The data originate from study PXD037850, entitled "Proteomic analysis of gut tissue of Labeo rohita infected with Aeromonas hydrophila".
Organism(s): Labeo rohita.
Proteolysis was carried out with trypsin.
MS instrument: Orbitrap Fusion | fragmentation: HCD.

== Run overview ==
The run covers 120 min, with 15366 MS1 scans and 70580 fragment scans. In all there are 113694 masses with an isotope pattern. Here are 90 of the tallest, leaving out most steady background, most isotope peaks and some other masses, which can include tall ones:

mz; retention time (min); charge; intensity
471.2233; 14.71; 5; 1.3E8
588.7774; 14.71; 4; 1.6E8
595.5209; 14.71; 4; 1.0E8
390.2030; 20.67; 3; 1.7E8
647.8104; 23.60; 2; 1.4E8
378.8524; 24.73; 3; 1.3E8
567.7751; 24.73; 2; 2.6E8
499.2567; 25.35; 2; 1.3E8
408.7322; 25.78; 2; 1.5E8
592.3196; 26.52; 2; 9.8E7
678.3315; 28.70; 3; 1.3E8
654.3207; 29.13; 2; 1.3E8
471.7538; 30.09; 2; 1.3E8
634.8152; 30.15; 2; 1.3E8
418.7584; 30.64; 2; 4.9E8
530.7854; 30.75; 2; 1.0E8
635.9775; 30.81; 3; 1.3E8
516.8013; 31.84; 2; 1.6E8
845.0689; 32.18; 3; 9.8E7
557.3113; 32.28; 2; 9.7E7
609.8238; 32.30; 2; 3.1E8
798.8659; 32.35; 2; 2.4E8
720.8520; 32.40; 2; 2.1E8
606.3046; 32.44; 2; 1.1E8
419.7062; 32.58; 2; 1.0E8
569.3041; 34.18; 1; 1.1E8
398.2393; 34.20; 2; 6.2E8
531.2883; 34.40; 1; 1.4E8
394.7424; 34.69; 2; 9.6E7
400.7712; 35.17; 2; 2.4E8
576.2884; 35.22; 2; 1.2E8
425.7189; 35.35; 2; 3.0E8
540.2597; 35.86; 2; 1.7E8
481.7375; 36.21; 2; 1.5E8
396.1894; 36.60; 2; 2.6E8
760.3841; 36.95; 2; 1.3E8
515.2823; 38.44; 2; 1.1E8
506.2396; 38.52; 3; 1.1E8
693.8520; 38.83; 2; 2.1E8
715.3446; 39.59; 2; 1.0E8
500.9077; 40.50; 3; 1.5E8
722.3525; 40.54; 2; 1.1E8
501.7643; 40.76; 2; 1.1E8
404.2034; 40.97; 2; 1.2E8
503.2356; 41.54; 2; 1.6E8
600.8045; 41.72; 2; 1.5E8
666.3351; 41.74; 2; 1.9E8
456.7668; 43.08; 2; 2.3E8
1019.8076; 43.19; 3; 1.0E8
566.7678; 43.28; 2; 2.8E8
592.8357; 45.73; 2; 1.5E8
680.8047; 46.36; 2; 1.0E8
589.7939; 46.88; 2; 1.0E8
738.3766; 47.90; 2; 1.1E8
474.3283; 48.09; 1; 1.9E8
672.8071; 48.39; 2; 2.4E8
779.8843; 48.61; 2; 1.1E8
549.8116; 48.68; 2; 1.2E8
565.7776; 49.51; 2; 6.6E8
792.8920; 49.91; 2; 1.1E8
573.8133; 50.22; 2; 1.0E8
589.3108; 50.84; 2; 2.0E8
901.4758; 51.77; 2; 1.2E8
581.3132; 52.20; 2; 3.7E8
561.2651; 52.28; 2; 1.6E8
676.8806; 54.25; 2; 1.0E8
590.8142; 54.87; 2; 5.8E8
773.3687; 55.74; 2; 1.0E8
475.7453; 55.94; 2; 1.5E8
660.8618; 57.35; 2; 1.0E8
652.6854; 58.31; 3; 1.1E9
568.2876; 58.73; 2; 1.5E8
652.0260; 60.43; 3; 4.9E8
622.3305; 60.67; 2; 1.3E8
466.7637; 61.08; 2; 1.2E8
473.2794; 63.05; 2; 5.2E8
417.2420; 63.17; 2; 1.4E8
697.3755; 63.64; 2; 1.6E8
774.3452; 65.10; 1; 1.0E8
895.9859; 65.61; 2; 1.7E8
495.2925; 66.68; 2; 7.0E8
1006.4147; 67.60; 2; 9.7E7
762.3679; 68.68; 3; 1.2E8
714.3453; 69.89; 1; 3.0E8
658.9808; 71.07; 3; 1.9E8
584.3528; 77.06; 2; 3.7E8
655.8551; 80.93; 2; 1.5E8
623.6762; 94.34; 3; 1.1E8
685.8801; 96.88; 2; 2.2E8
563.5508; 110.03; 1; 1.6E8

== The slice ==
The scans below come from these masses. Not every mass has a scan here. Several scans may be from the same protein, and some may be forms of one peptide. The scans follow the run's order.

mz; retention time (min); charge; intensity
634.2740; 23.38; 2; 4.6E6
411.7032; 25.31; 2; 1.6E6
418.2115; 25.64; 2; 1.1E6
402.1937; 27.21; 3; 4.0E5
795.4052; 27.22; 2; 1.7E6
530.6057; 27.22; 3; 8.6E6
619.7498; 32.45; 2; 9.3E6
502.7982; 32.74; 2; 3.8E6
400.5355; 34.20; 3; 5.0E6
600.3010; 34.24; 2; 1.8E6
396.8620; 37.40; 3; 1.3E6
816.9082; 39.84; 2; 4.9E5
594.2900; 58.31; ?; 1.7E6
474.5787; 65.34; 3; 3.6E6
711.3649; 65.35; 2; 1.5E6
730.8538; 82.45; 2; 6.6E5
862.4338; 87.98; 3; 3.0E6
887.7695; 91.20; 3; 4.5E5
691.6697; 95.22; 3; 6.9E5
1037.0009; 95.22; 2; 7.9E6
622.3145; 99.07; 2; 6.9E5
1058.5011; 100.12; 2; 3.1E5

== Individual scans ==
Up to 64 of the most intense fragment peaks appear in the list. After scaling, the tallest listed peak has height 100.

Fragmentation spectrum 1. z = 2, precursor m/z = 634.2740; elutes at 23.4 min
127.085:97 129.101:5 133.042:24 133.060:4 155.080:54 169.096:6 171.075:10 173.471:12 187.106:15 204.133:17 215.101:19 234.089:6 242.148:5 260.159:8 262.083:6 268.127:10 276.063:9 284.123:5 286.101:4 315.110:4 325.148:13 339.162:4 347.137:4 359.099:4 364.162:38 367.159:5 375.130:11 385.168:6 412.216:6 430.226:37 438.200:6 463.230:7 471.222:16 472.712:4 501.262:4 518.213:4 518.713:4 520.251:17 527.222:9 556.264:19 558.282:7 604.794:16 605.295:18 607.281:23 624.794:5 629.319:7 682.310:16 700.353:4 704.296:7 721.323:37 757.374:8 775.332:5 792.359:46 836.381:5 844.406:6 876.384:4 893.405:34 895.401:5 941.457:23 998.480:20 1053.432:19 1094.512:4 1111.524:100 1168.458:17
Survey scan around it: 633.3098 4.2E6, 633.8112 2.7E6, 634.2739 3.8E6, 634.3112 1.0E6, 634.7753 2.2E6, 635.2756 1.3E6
Peak identities:
y2 +GK	204.133
y3 +C[Carbamidomethyl]	364.162
y4 +V	463.230
y5 +G	520.251
y6 +S	607.281
y7 +N	721.323
y8 +A	792.359
y9 +T	893.405
y10 +C[Carbamidomethyl]	1053.432
y10++	527.222
y11 +D	1168.458
b2 +VD	215.101
b3 +C[Carbamidomethyl]	375.130
y1-H2O	129.101
y7-NH3	704.296
y8-NH3	775.332
y9-NH3	876.384
y9-H2O++	438.200
y10-H2O++	518.213
y10-NH3++	518.713
a2	187.106
a3	347.137
imm. C(cam)	133.042
Proposed sequence: VDC[Carbamidomethyl]TANSGVC[Carbamidomethyl]GK [99%]
Source protein: Protein disulfide-isomerase (H4Q32_018388, A0ABQ8LC66)

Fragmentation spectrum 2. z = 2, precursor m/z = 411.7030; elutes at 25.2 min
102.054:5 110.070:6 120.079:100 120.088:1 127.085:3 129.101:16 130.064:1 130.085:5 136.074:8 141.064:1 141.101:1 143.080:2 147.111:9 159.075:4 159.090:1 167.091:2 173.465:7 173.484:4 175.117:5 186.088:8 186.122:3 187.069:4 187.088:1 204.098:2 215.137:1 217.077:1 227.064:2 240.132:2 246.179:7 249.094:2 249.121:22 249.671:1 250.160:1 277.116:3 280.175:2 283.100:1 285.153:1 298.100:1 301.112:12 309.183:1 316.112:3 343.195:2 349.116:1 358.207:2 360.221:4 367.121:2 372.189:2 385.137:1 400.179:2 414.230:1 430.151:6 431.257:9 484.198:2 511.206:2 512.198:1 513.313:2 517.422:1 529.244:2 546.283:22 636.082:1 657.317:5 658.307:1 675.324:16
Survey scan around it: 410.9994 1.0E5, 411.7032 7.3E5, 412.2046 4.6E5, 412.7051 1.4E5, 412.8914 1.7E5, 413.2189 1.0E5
Peak identities:
y1 +K	147.111
y2 +V	246.179
y3 +N	360.221
y4 +A	431.257
y5 +D	546.283
y6 +E	675.324
b2 +FE	277.116
y1-H2O	129.101
y1-NH3	130.085
y3-NH3	343.195
y4-NH3	414.230
y6-H2O	657.317
a2	249.121
int. DA-CO	159.075
int. DA	187.069
int. ANV	285.153
int. EDA-H2O	298.100
int. DAN	301.112
int. EDA	316.112
int. DANV	400.179
int. EDAN	430.151
imm. E	102.054
imm. F	120.079
Proposed sequence: FEDANVK [99%]
Source protein: Protein disulfide-isomerase (H4Q32_018388, A0ABQ8LC66)

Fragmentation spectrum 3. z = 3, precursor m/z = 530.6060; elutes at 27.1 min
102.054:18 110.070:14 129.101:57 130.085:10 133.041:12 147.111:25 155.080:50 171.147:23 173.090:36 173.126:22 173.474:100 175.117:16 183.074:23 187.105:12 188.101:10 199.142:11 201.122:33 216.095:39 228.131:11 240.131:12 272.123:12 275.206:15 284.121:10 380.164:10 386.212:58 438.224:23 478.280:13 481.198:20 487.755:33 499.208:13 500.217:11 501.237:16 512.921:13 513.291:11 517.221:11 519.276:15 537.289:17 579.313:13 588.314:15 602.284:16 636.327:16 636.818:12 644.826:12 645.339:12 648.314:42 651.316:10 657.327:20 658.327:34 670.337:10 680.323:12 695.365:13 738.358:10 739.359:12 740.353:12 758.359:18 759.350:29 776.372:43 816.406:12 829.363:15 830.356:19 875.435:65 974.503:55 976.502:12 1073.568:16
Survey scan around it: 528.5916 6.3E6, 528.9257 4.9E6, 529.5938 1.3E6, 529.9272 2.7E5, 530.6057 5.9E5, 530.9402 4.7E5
Peak identities:
y1 +K	147.111
y2 +K	275.206
y4 +DE	519.276
y5 +E	648.314
y6 +Q	776.372
y7 +V	875.435
y7++	438.224
y8 +V	974.503
y8++	487.755
y9 +V	1073.568
y9++	537.289
y11++ +NT	644.826
y12++ +T	695.365
b5	517.221
y1-H2O	129.101
y1-NH3	130.085
y6-H2O	758.359
y6-NH3	759.350
y11-NH3++	636.327
b2-H2O	183.074
b3-H2O	284.121
b5-H2O	499.208
a1	102.054
a2	173.090
int. VV-CO	171.147
int. TV-CO	173.126
int. TN-CO	188.101
int. VV	199.142
int. TV	201.122
int. TN	216.095
int. VQ	228.131
Proposed sequence: EATNTVVVQEDEKK [99%]
Source protein: Protein disulfide-isomerase (H4Q32_018388, A0ABQ8LC66)

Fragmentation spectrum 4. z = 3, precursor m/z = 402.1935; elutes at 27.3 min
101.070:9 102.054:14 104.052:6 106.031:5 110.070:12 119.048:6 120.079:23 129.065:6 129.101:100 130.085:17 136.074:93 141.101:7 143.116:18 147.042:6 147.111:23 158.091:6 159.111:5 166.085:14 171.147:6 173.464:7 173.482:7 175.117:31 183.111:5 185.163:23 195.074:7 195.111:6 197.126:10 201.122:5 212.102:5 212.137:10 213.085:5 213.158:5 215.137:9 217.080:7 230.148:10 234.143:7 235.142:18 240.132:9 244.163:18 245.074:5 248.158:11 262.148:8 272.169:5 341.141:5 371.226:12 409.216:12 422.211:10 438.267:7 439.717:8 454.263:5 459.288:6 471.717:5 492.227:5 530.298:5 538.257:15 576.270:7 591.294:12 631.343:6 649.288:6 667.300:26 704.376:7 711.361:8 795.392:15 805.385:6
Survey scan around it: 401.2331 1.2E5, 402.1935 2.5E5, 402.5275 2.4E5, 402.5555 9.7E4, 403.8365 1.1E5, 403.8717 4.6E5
Peak identities:
y1 +R	175.117
y2 +S	262.148
y3 +F	409.216
y4 +E	538.257
y6 +KE	795.392
y7++ +M[Oxidation]	471.717
b5	667.300
y1-NH3	158.091
y5-H2O	649.288
y7-CH4SO++	439.717
a2	235.142
imm. E	102.054
imm. M	104.052
imm. F	120.079
imm. Y	136.074
Proposed sequence: YVM[Oxidation]KEEFSR [99%]
Source protein: Protein disulfide-isomerase (H4Q32_018388, A0ABQ8LC66)

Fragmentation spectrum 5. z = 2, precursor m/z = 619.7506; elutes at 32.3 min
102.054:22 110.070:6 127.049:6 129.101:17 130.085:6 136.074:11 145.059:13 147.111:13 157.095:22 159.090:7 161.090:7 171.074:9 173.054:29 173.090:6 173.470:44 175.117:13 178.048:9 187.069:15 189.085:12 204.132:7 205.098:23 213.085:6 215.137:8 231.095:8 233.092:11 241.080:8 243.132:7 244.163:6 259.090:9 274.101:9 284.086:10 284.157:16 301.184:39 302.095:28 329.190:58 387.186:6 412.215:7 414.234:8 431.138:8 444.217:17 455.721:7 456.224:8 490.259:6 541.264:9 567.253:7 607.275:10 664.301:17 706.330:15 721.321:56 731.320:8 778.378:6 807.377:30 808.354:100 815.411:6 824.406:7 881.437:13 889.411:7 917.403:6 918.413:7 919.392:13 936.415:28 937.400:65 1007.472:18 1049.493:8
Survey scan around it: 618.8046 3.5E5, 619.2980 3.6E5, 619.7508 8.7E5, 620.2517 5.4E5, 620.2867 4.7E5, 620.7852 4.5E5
Peak identities:
y1 +R	175.117
y3 +GP	329.190
y4 +D	444.217
y5 +Y	607.275
y6 +G	664.301
y7 +G	721.321
y8 +S	808.354
y9 +E	937.400
b2 +DG	173.054
b3 +E	302.095
b4 +E	431.138
y9-H2O	919.392
b3-H2O	284.086
a2	145.059
a3	274.101
int. GE	187.069
int. EE-CO	231.095
int. EE-H2O	241.080
int. EE	259.090
imm. E	102.054
imm. Y	136.074
Proposed sequence: DGEESGGYDGPR [99%]
Source protein: Protein disulfide-isomerase (H4Q32_018388, A0ABQ8LC66)

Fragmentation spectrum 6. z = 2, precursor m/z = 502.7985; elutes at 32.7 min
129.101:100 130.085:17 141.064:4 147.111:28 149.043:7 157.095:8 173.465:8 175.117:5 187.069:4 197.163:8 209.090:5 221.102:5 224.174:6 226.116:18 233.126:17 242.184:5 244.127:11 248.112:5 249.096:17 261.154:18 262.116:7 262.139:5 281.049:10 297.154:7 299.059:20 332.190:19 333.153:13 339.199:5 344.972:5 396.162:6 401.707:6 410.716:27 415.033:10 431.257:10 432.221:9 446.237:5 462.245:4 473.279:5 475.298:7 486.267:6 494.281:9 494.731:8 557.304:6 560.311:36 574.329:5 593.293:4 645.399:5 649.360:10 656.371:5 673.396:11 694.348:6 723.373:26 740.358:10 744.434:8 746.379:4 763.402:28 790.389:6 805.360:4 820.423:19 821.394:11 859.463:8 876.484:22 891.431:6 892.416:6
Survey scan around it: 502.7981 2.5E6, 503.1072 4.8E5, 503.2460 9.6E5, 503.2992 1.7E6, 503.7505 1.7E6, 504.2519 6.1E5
Peak identities:
y1 +K	147.111
y2 +N	261.154
y3 +A	332.190
y4 +V	431.257
y6 +FA	649.360
y7 +N	763.402
y8 +L	876.484
b2 +KL	242.184
b5 +NFA	574.329
b6 +V	673.396
b7 +A	744.434
y1-H2O	129.101
y1-NH3	130.085
y2-NH3	244.127
y7-NH3	746.379
y8-NH3	859.463
b2-H2O	224.174
b3-NH3	339.199
b4-NH3	486.267
b5-NH3	557.304
b6-NH3	656.371
a6	645.399
precursor-NH3++	494.281
int. NFA	333.153
int. NFAV	432.221
int. LNFA	446.237
Proposed sequence: KLNFAVANK [99%]
Source protein: Protein disulfide-isomerase (H4Q32_018388, A0ABQ8LC66)
Another precursor seems to contribute: ADPYSVQAR [z=2] - y1 175.117, b2 187.069, y4 473.279, y5 560.311, y6 723.373, y7 820.423

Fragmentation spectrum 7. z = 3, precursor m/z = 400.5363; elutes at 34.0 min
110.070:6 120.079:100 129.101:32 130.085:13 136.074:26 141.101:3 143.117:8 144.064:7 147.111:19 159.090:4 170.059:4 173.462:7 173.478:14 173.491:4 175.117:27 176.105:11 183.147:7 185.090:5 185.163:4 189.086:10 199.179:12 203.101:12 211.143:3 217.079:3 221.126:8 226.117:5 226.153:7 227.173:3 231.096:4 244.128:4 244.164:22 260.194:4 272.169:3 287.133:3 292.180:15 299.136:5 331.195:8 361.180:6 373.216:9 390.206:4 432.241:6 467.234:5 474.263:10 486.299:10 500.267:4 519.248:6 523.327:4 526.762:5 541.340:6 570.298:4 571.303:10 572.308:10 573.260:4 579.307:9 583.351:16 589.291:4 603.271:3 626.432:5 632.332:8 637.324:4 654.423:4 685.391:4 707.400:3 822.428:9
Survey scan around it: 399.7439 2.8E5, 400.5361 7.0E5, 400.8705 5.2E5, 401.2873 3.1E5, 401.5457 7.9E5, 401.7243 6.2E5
Peak identities:
y1 +K	147.111
y2 +P	244.164
y3 +S	331.195
y4 +T	432.241
y5 +F	579.307
y6 +K	707.400
y7 +D	822.428
y9++ +TE	526.762
y1-H2O	129.101
y1-NH3	130.085
y2-H2O	226.153
y8-H2O++	467.234
b5-H2O	603.271
a2	221.126
imm. F	120.079
Proposed sequence: FTEDKFTSPK [99%]
Source protein: Protein disulfide-isomerase (H4Q32_018388, A0ABQ8LC66)

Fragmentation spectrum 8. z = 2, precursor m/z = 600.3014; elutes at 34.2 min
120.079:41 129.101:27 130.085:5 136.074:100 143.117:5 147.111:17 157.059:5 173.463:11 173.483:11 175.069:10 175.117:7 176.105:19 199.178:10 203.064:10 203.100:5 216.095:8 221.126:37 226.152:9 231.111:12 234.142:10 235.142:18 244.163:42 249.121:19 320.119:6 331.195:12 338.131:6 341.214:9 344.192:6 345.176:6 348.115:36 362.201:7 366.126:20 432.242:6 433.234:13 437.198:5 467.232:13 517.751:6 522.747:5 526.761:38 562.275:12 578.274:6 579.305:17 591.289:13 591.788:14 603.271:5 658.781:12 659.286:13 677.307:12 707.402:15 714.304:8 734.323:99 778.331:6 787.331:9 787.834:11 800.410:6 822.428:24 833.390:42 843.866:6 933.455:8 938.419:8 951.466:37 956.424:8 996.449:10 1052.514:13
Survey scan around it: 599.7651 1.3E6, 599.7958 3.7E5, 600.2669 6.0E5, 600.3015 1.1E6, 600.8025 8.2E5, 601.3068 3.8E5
The same neutral mass as scan 7, at another charge and at about the same time. The peaks in common include that scan's y1, y2, y3, y4, y5, y6, y7 and y9++.
Peak identities:
y1 +K	147.111
y2 +P	244.163
y3 +S	331.195
y4 +T	432.242
y5 +F	579.305
y6 +K	707.402
y7 +D	822.428
y8 +E	951.466
y9 +T	1052.514
y9++	526.761
b2 +FT	249.121
b8	956.424
y1-H2O	129.101
y1-NH3	130.085
y2-H2O	226.152
y5-NH3	562.275
y8-H2O	933.455
y8-H2O++	467.232
y9-H2O++	517.751
b2-H2O	231.111
b5-H2O	603.271
b8-H2O	938.419
a2	221.126
precursor-H2O++	591.289
imm. F	120.079
precursor-H2O++ isotope	591.788
Proposed sequence: FTEDKFTSPK [99%]
Source protein: Protein disulfide-isomerase (H4Q32_018388, A0ABQ8LC66)

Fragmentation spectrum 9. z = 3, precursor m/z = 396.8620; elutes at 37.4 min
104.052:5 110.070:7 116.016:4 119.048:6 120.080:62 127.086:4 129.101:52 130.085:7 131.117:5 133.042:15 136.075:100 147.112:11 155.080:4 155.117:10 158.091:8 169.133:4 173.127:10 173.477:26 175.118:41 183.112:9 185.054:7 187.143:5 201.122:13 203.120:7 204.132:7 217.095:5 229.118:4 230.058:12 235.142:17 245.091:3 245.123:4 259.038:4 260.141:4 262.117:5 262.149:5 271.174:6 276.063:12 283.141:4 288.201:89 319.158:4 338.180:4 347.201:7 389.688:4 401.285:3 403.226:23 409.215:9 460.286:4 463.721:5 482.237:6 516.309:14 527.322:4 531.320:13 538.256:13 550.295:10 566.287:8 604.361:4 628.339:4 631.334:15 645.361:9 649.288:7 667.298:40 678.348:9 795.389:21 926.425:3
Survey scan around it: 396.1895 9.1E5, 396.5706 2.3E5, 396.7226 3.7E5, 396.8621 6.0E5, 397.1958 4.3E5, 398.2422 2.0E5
Against scan 4, the neutral mass is about 15.99 Da lighter. The peaks in common include that scan's y1, y2, y3, y4 and y6. Moved by the same mass, divided by the ion's charge: scan 4's y7++ to 463.721.
Peak identities:
y1 +R	175.118
y2 +S	262.149
y3 +F	409.215
y4 +E	538.256
y5 +E	667.298
y6 +K	795.389
y7 +M	926.425
y7++	463.721
y1-NH3	158.091
y2-NH3	245.123
y5-H2O	649.288
y6-NH3++	389.688
a2	235.142
int. MK	260.141
imm. M	104.052
imm. F	120.080
imm. Y	136.075
Proposed sequence: YVMKEEFSR [99%]
Source protein: Protein disulfide-isomerase (H4Q32_018388, A0ABQ8LC66)

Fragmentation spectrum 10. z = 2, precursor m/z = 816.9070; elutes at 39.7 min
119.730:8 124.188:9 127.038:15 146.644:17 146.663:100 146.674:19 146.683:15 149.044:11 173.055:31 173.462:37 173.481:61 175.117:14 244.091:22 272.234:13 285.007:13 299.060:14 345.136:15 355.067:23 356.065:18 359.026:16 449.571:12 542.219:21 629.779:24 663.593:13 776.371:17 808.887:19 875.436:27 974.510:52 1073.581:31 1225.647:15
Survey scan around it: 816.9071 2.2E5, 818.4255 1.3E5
Compared with scan 3, the neutral mass is about 43.00 Da heavier. Recurring here: scan 3's y6, y7, y8 and y9.
Peak identities:
y6	776.371
y7 +V	875.436
y8 +V	974.510
y9 +V	1073.581
b1 +[Carbamyl]-E	173.055
b2 +A	244.091
b3 +T	345.136
b5-H2O	542.219
Proposed sequence: [Carbamyl]-EATNTVVVQEDEKK [90%]
Source protein: Protein disulfide-isomerase (H4Q32_018388, A0ABQ8LC66)

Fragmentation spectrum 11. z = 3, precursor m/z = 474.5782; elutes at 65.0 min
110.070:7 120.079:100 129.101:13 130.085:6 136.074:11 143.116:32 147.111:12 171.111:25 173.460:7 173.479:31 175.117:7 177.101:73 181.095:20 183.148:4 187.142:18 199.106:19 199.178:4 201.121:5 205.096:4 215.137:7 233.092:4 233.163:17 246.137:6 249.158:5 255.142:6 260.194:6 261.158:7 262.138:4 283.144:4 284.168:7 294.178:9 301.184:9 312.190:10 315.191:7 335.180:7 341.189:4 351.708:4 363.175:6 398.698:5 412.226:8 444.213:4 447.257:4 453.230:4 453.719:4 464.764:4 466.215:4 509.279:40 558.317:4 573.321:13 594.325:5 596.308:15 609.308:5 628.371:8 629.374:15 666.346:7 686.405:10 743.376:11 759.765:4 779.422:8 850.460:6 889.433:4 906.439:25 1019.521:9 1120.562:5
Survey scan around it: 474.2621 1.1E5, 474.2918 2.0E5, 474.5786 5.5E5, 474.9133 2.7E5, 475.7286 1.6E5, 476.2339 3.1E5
Peak identities:
y1 +K	147.111
y2 +H	284.168
y3 +G	341.189
y4 +A	412.226
y5 +P	509.279
y5++	255.142
y6 +S	596.308
y7 +F	743.376
y8 +Y	906.439
y8++	453.719
y9 +I	1019.521
y10 +T	1120.562
y11++ +P	609.308
b2 +GF	205.096
y1-H2O	129.101
y1-NH3	130.085
a2	177.101
int. PT-CO	171.111
int. PT-H2O	181.095
int. TI-CO	187.142
int. PT	199.106
int. TI	215.137
int. PTI-H2O	294.178
int. PTI	312.190
int. PAGH	363.175
imm. H	110.070
imm. F	120.079
imm. Y	136.074
Proposed sequence: GFPTIYFSPAGHK [99%]
Source protein: Protein disulfide-isomerase (H4Q32_018388, A0ABQ8LC66)

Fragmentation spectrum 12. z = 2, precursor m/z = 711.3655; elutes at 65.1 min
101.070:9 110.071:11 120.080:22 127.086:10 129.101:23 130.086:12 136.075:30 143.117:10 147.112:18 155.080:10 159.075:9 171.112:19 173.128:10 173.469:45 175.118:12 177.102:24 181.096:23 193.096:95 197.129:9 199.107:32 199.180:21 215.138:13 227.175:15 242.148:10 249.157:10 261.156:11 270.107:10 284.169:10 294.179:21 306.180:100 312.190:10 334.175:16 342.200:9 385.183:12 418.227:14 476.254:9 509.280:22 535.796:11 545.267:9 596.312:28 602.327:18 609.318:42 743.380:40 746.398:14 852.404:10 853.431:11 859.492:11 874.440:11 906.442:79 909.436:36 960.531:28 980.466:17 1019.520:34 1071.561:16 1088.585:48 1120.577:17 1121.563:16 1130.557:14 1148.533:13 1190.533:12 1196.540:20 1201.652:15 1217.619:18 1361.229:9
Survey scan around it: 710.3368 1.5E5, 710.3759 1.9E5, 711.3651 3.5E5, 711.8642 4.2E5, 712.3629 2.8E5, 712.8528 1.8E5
The same neutral mass as scan 11, at another charge and at about the same time. Recurring here: scan 11's y2, y5, y6, y7, y8, y9, y10 and y11++.
Peak identities:
y1 +K	147.112
y2 +H	284.169
y5 +PAG	509.280
y6 +S	596.312
y7 +F	743.380
y8 +Y	906.442
y9 +I	1019.520
y10 +T	1120.577
y11 +P	1217.619
y11++	609.318
y1-H2O	129.101
y1-NH3	130.086
b4-H2O	385.183
a2	177.102
int. PTI-H2O	294.179
int. PTI	312.190
imm. H	110.071
imm. F	120.080
imm. Y	136.075
Proposed sequence: GFPTIYFSPAGHK [99%]
Source protein: Protein disulfide-isomerase (H4Q32_018388, A0ABQ8LC66)

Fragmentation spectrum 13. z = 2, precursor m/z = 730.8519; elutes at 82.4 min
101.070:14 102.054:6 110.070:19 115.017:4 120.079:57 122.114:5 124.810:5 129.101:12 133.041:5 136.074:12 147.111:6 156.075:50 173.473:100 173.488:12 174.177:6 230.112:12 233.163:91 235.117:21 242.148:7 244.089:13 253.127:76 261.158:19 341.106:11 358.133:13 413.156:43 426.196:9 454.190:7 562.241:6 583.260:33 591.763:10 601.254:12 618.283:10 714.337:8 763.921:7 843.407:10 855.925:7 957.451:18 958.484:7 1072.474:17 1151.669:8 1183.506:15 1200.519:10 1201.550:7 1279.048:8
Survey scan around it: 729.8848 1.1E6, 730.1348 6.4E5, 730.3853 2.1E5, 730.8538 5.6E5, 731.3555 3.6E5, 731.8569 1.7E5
Peak identities:
y1 +H	156.075
y2 +P	253.127
y3 +C[Carbamidomethyl]	413.156
y5 +GI	583.260
y7 +IF	843.407
y8 +N	957.451
y9 +D	1072.474
b2 +FI	261.158
b5 +QDN	618.283
y2-H2O	235.117
y10-NH3	1183.506
y10-H2O++	591.763
b5-NH3	601.254
b6-NH3	714.337
a2	233.163
int. IQ	242.148
int. QD	244.089
int. QDN	358.133
imm. Q	101.070
imm. H	110.070
imm. F	120.079
imm. C(cam)	133.041
Proposed sequence: FIQDNIFGIC[Carbamidomethyl]PH [99%]
Source protein: Protein disulfide-isomerase (H4Q32_018388, A0ABQ8LC66)

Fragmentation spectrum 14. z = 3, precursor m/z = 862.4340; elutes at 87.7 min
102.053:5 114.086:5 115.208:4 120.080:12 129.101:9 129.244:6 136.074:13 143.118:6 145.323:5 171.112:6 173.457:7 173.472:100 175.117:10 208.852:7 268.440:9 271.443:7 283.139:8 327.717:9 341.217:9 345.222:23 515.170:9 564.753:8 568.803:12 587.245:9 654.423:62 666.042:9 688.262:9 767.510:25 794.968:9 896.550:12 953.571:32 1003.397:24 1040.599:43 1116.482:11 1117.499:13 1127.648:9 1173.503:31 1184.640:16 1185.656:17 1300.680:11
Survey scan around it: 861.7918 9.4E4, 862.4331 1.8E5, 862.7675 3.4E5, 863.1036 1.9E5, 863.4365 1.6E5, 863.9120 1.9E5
Peak identities:
y1 +R	175.117
y3 +GI	345.222
y6 +PLV	654.423
y6++	327.717
y7 +L	767.510
y8 +E	896.550
y9 +G	953.571
y10 +S	1040.599
y11 +S	1127.648
y12 +G	1184.640
b6	688.262
b9 +VSE	1003.397
b10 +L	1116.482
b11 +G	1173.503
int. LG-CO	143.118
int. LG	171.112
imm. E	102.053
imm. F	120.080
Proposed sequence: NSFSHDVSELGLDGSSGELPLVGIR [99%]
Source protein: Protein disulfide-isomerase (H4Q32_018388, A0ABQ8LC66)

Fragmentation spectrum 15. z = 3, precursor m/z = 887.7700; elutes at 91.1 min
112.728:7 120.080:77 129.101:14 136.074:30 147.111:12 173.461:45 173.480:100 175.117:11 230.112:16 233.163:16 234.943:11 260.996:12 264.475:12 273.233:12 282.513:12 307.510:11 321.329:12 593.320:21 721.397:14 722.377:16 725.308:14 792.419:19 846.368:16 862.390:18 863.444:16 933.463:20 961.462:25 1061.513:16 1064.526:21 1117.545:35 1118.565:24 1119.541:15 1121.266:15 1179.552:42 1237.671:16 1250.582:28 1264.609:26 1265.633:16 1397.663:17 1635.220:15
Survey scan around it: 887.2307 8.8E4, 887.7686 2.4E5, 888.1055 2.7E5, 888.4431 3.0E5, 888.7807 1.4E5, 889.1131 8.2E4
Peak identities:
y1 +K	147.111
y5	593.320
y6 +Q	721.397
y7 +A	792.419
y8 +A	863.444
y11 +GGS	1064.526
y12 +D	1179.552
y13 +A	1250.582
y14 +F	1397.663
b8	862.390
b9 +V	961.462
b11 +VG	1117.545
b12 +F	1264.609
y1-H2O	129.101
y9-NH3	933.463
a2	233.163
int. SAA	230.112
imm. F	120.080
Proposed sequence: FIGDRDASVVGFFADGGSAAQGEFLK [90%]
Source protein: Protein disulfide-isomerase (H4Q32_018388, A0ABQ8LC66)

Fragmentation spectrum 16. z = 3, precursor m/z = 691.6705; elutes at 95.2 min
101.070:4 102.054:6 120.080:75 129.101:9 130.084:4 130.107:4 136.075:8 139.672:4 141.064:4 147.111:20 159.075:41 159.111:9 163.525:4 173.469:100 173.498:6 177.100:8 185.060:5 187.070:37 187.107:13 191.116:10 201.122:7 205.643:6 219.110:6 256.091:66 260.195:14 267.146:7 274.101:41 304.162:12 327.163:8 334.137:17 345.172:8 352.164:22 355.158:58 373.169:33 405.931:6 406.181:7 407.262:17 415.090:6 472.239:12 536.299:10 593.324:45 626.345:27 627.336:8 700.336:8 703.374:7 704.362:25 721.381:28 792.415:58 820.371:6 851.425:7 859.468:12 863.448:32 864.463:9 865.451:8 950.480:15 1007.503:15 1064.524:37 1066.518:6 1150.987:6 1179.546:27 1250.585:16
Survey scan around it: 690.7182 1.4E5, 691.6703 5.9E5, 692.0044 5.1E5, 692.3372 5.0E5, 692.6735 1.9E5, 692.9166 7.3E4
Relative to scan 15, this peptide measures about 588.30 Da lighter. The peaks in common include scan 15's y1, y5, y6, y7, y8, y11, y12 and y13. Moved by the same mass: scan 15's b9 to 373.169 (b4 here).
Peak identities:
y1 +K	147.111
y2 +L	260.195
y3 +F	407.262
y4 +E	536.299
y5 +G	593.324
y6 +Q	721.381
y7 +A	792.415
y8 +A	863.448
y9 +S	950.480
y10 +G	1007.503
y11 +G	1064.524
y12 +D	1179.546
y13 +A	1250.585
b2 +DA	187.070
b3 +S	274.101
b4 +V	373.169
b5 +V	472.239
y1-H2O	129.101
y1-NH3	130.084
y6-H2O	703.374
y6-NH3	704.362
b3-H2O	256.091
b4-H2O	355.158
a2	159.075
a4	345.172
int. SV-CO	159.111
int. SV	187.107
int. FA-CO	191.116
int. FA	219.110
int. VGF	304.162
int. FAD	334.137
int. GFF	352.164
imm. Q	101.070
imm. E	102.054
imm. F	120.080
Proposed sequence: DASVVGFFADGGSAAQGEFLK [99%]
Source protein: Protein disulfide-isomerase (H4Q32_018388, A0ABQ8LC66)

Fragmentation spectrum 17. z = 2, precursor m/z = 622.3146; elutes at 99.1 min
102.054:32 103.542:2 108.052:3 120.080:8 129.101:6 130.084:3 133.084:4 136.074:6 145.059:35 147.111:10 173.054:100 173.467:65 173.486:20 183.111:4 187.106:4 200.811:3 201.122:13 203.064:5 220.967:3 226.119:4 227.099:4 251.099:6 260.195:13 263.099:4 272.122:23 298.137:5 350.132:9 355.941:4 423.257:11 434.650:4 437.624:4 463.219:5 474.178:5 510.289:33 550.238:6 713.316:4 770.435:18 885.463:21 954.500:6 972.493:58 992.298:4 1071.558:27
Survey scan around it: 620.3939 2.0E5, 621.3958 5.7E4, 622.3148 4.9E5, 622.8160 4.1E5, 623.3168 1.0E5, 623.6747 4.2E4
Peak identities:
y1 +K	147.111
y2 +L	260.195
y3 +Y	423.257
y4 +S	510.289
y6 +FI	770.435
y7 +D	885.463
y8 +S	972.493
y9 +V	1071.558
b1 +[Carbamyl]-E	173.054
b2 +V	272.122
b4 +SD	474.178
y1-H2O	129.101
y1-NH3	130.084
a1	145.059
int. IS-H2O	183.111
int. VS	187.106
int. IS	201.122
int. SD	203.064
int. SY	251.099
int. DF	263.099
int. SDF	350.132
imm. E	102.054
imm. F	120.080
imm. Y	136.074
Proposed sequence: [Carbamyl]-EVSDFISYLK [90%]
Source protein: Protein disulfide-isomerase (H4Q32_018388, A0ABQ8LC66)

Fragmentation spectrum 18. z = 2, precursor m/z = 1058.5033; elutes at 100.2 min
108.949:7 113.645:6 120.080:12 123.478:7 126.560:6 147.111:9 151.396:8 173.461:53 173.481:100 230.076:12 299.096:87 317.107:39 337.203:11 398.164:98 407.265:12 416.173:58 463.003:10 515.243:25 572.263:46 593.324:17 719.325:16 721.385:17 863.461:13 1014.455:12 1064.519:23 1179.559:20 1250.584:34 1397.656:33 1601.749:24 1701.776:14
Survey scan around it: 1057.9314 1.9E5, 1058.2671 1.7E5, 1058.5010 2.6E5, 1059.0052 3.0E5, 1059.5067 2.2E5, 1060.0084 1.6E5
Relative to scan 16, the neutral mass is about 43.00 Da heavier. Shared peaks include that scan's y1, y3, y5, y6, y8, y11, y12 and y13. Shifted by that mass: that scan's b2 to 230.076, b3 to 317.107, b4 to 416.173, b5 to 515.243.
Peak identities:
y1 +K	147.111
y3 +FL	407.265
y5 +GE	593.324
y6 +Q	721.385
y8 +AA	863.461
y11 +GGS	1064.519
y12 +D	1179.559
y13 +A	1250.584
y14 +F	1397.656
y16 +GF	1601.749
b2 +[Carbamyl]-DA	230.076
b3 +S	317.107
b4 +V	416.173
b5 +V	515.243
b6 +G	572.263
b7 +F	719.325
b3-H2O	299.096
b4-H2O	398.164
imm. F	120.080
Proposed sequence: [Carbamyl]-DASVVGFFADGGSAAQGEFLK [90%]
Source protein: Protein disulfide-isomerase (H4Q32_018388, A0ABQ8LC66)

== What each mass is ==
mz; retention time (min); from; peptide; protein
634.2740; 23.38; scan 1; VDC[Carbamidomethyl]TANSGVC[Carbamidomethyl]GK; Protein disulfide-isomerase (A0ABQ8LC66)
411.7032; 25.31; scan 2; FEDANVK; Protein disulfide-isomerase (A0ABQ8LC66)
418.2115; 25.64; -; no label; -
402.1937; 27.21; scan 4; YVM[Oxidation]KEEFSR; Protein disulfide-isomerase (A0ABQ8LC66)
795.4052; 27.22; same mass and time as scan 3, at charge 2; EATNTVVVQEDEKK; Protein disulfide-isomerase (A0ABQ8LC66)
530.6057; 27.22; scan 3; EATNTVVVQEDEKK; Protein disulfide-isomerase (A0ABQ8LC66)
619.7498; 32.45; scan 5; DGEESGGYDGPR; Protein disulfide-isomerase (A0ABQ8LC66)
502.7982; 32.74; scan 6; KLNFAVANK; Protein disulfide-isomerase (A0ABQ8LC66)
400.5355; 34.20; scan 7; FTEDKFTSPK; Protein disulfide-isomerase (A0ABQ8LC66)
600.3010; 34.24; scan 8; FTEDKFTSPK; Protein disulfide-isomerase (A0ABQ8LC66)
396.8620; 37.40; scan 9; YVMKEEFSR; Protein disulfide-isomerase (A0ABQ8LC66)
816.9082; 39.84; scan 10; [Carbamyl]-EATNTVVVQEDEKK; Protein disulfide-isomerase (A0ABQ8LC66)
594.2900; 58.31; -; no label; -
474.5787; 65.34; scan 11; GFPTIYFSPAGHK; Protein disulfide-isomerase (A0ABQ8LC66)
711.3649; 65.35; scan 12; GFPTIYFSPAGHK; Protein disulfide-isomerase (A0ABQ8LC66)
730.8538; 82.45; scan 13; FIQDNIFGIC[Carbamidomethyl]PH; Protein disulfide-isomerase (A0ABQ8LC66)
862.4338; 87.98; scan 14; NSFSHDVSELGLDGSSGELPLVGIR; Protein disulfide-isomerase (A0ABQ8LC66)
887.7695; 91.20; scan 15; FIGDRDASVVGFFADGGSAAQGEFLK; Protein disulfide-isomerase (A0ABQ8LC66)
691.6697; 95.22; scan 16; DASVVGFFADGGSAAQGEFLK; Protein disulfide-isomerase (A0ABQ8LC66)
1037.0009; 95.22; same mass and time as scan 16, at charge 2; DASVVGFFADGGSAAQGEFLK; Protein disulfide-isomerase (A0ABQ8LC66)
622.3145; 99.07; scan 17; [Carbamyl]-EVSDFISYLK; Protein disulfide-isomerase (A0ABQ8LC66)
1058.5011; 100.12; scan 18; [Carbamyl]-DASVVGFFADGGSAAQGEFLK; Protein disulfide-isomerase (A0ABQ8LC66)

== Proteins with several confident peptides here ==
- Scans 1, 2, 3, 4, 5, 6, 7, 8, 9, 10, 11, 12, 13, 14, 15, 16, 17 and 18: 13 peptides of Protein disulfide-isomerase (H4Q32_018388, A0ABQ8LC66). These scans cover residues 138-149, 163-174, 203-228, 270-286, 290-301, 351-384, 391-399, 504-516, 527-536 and 538-551 of its 560 residues.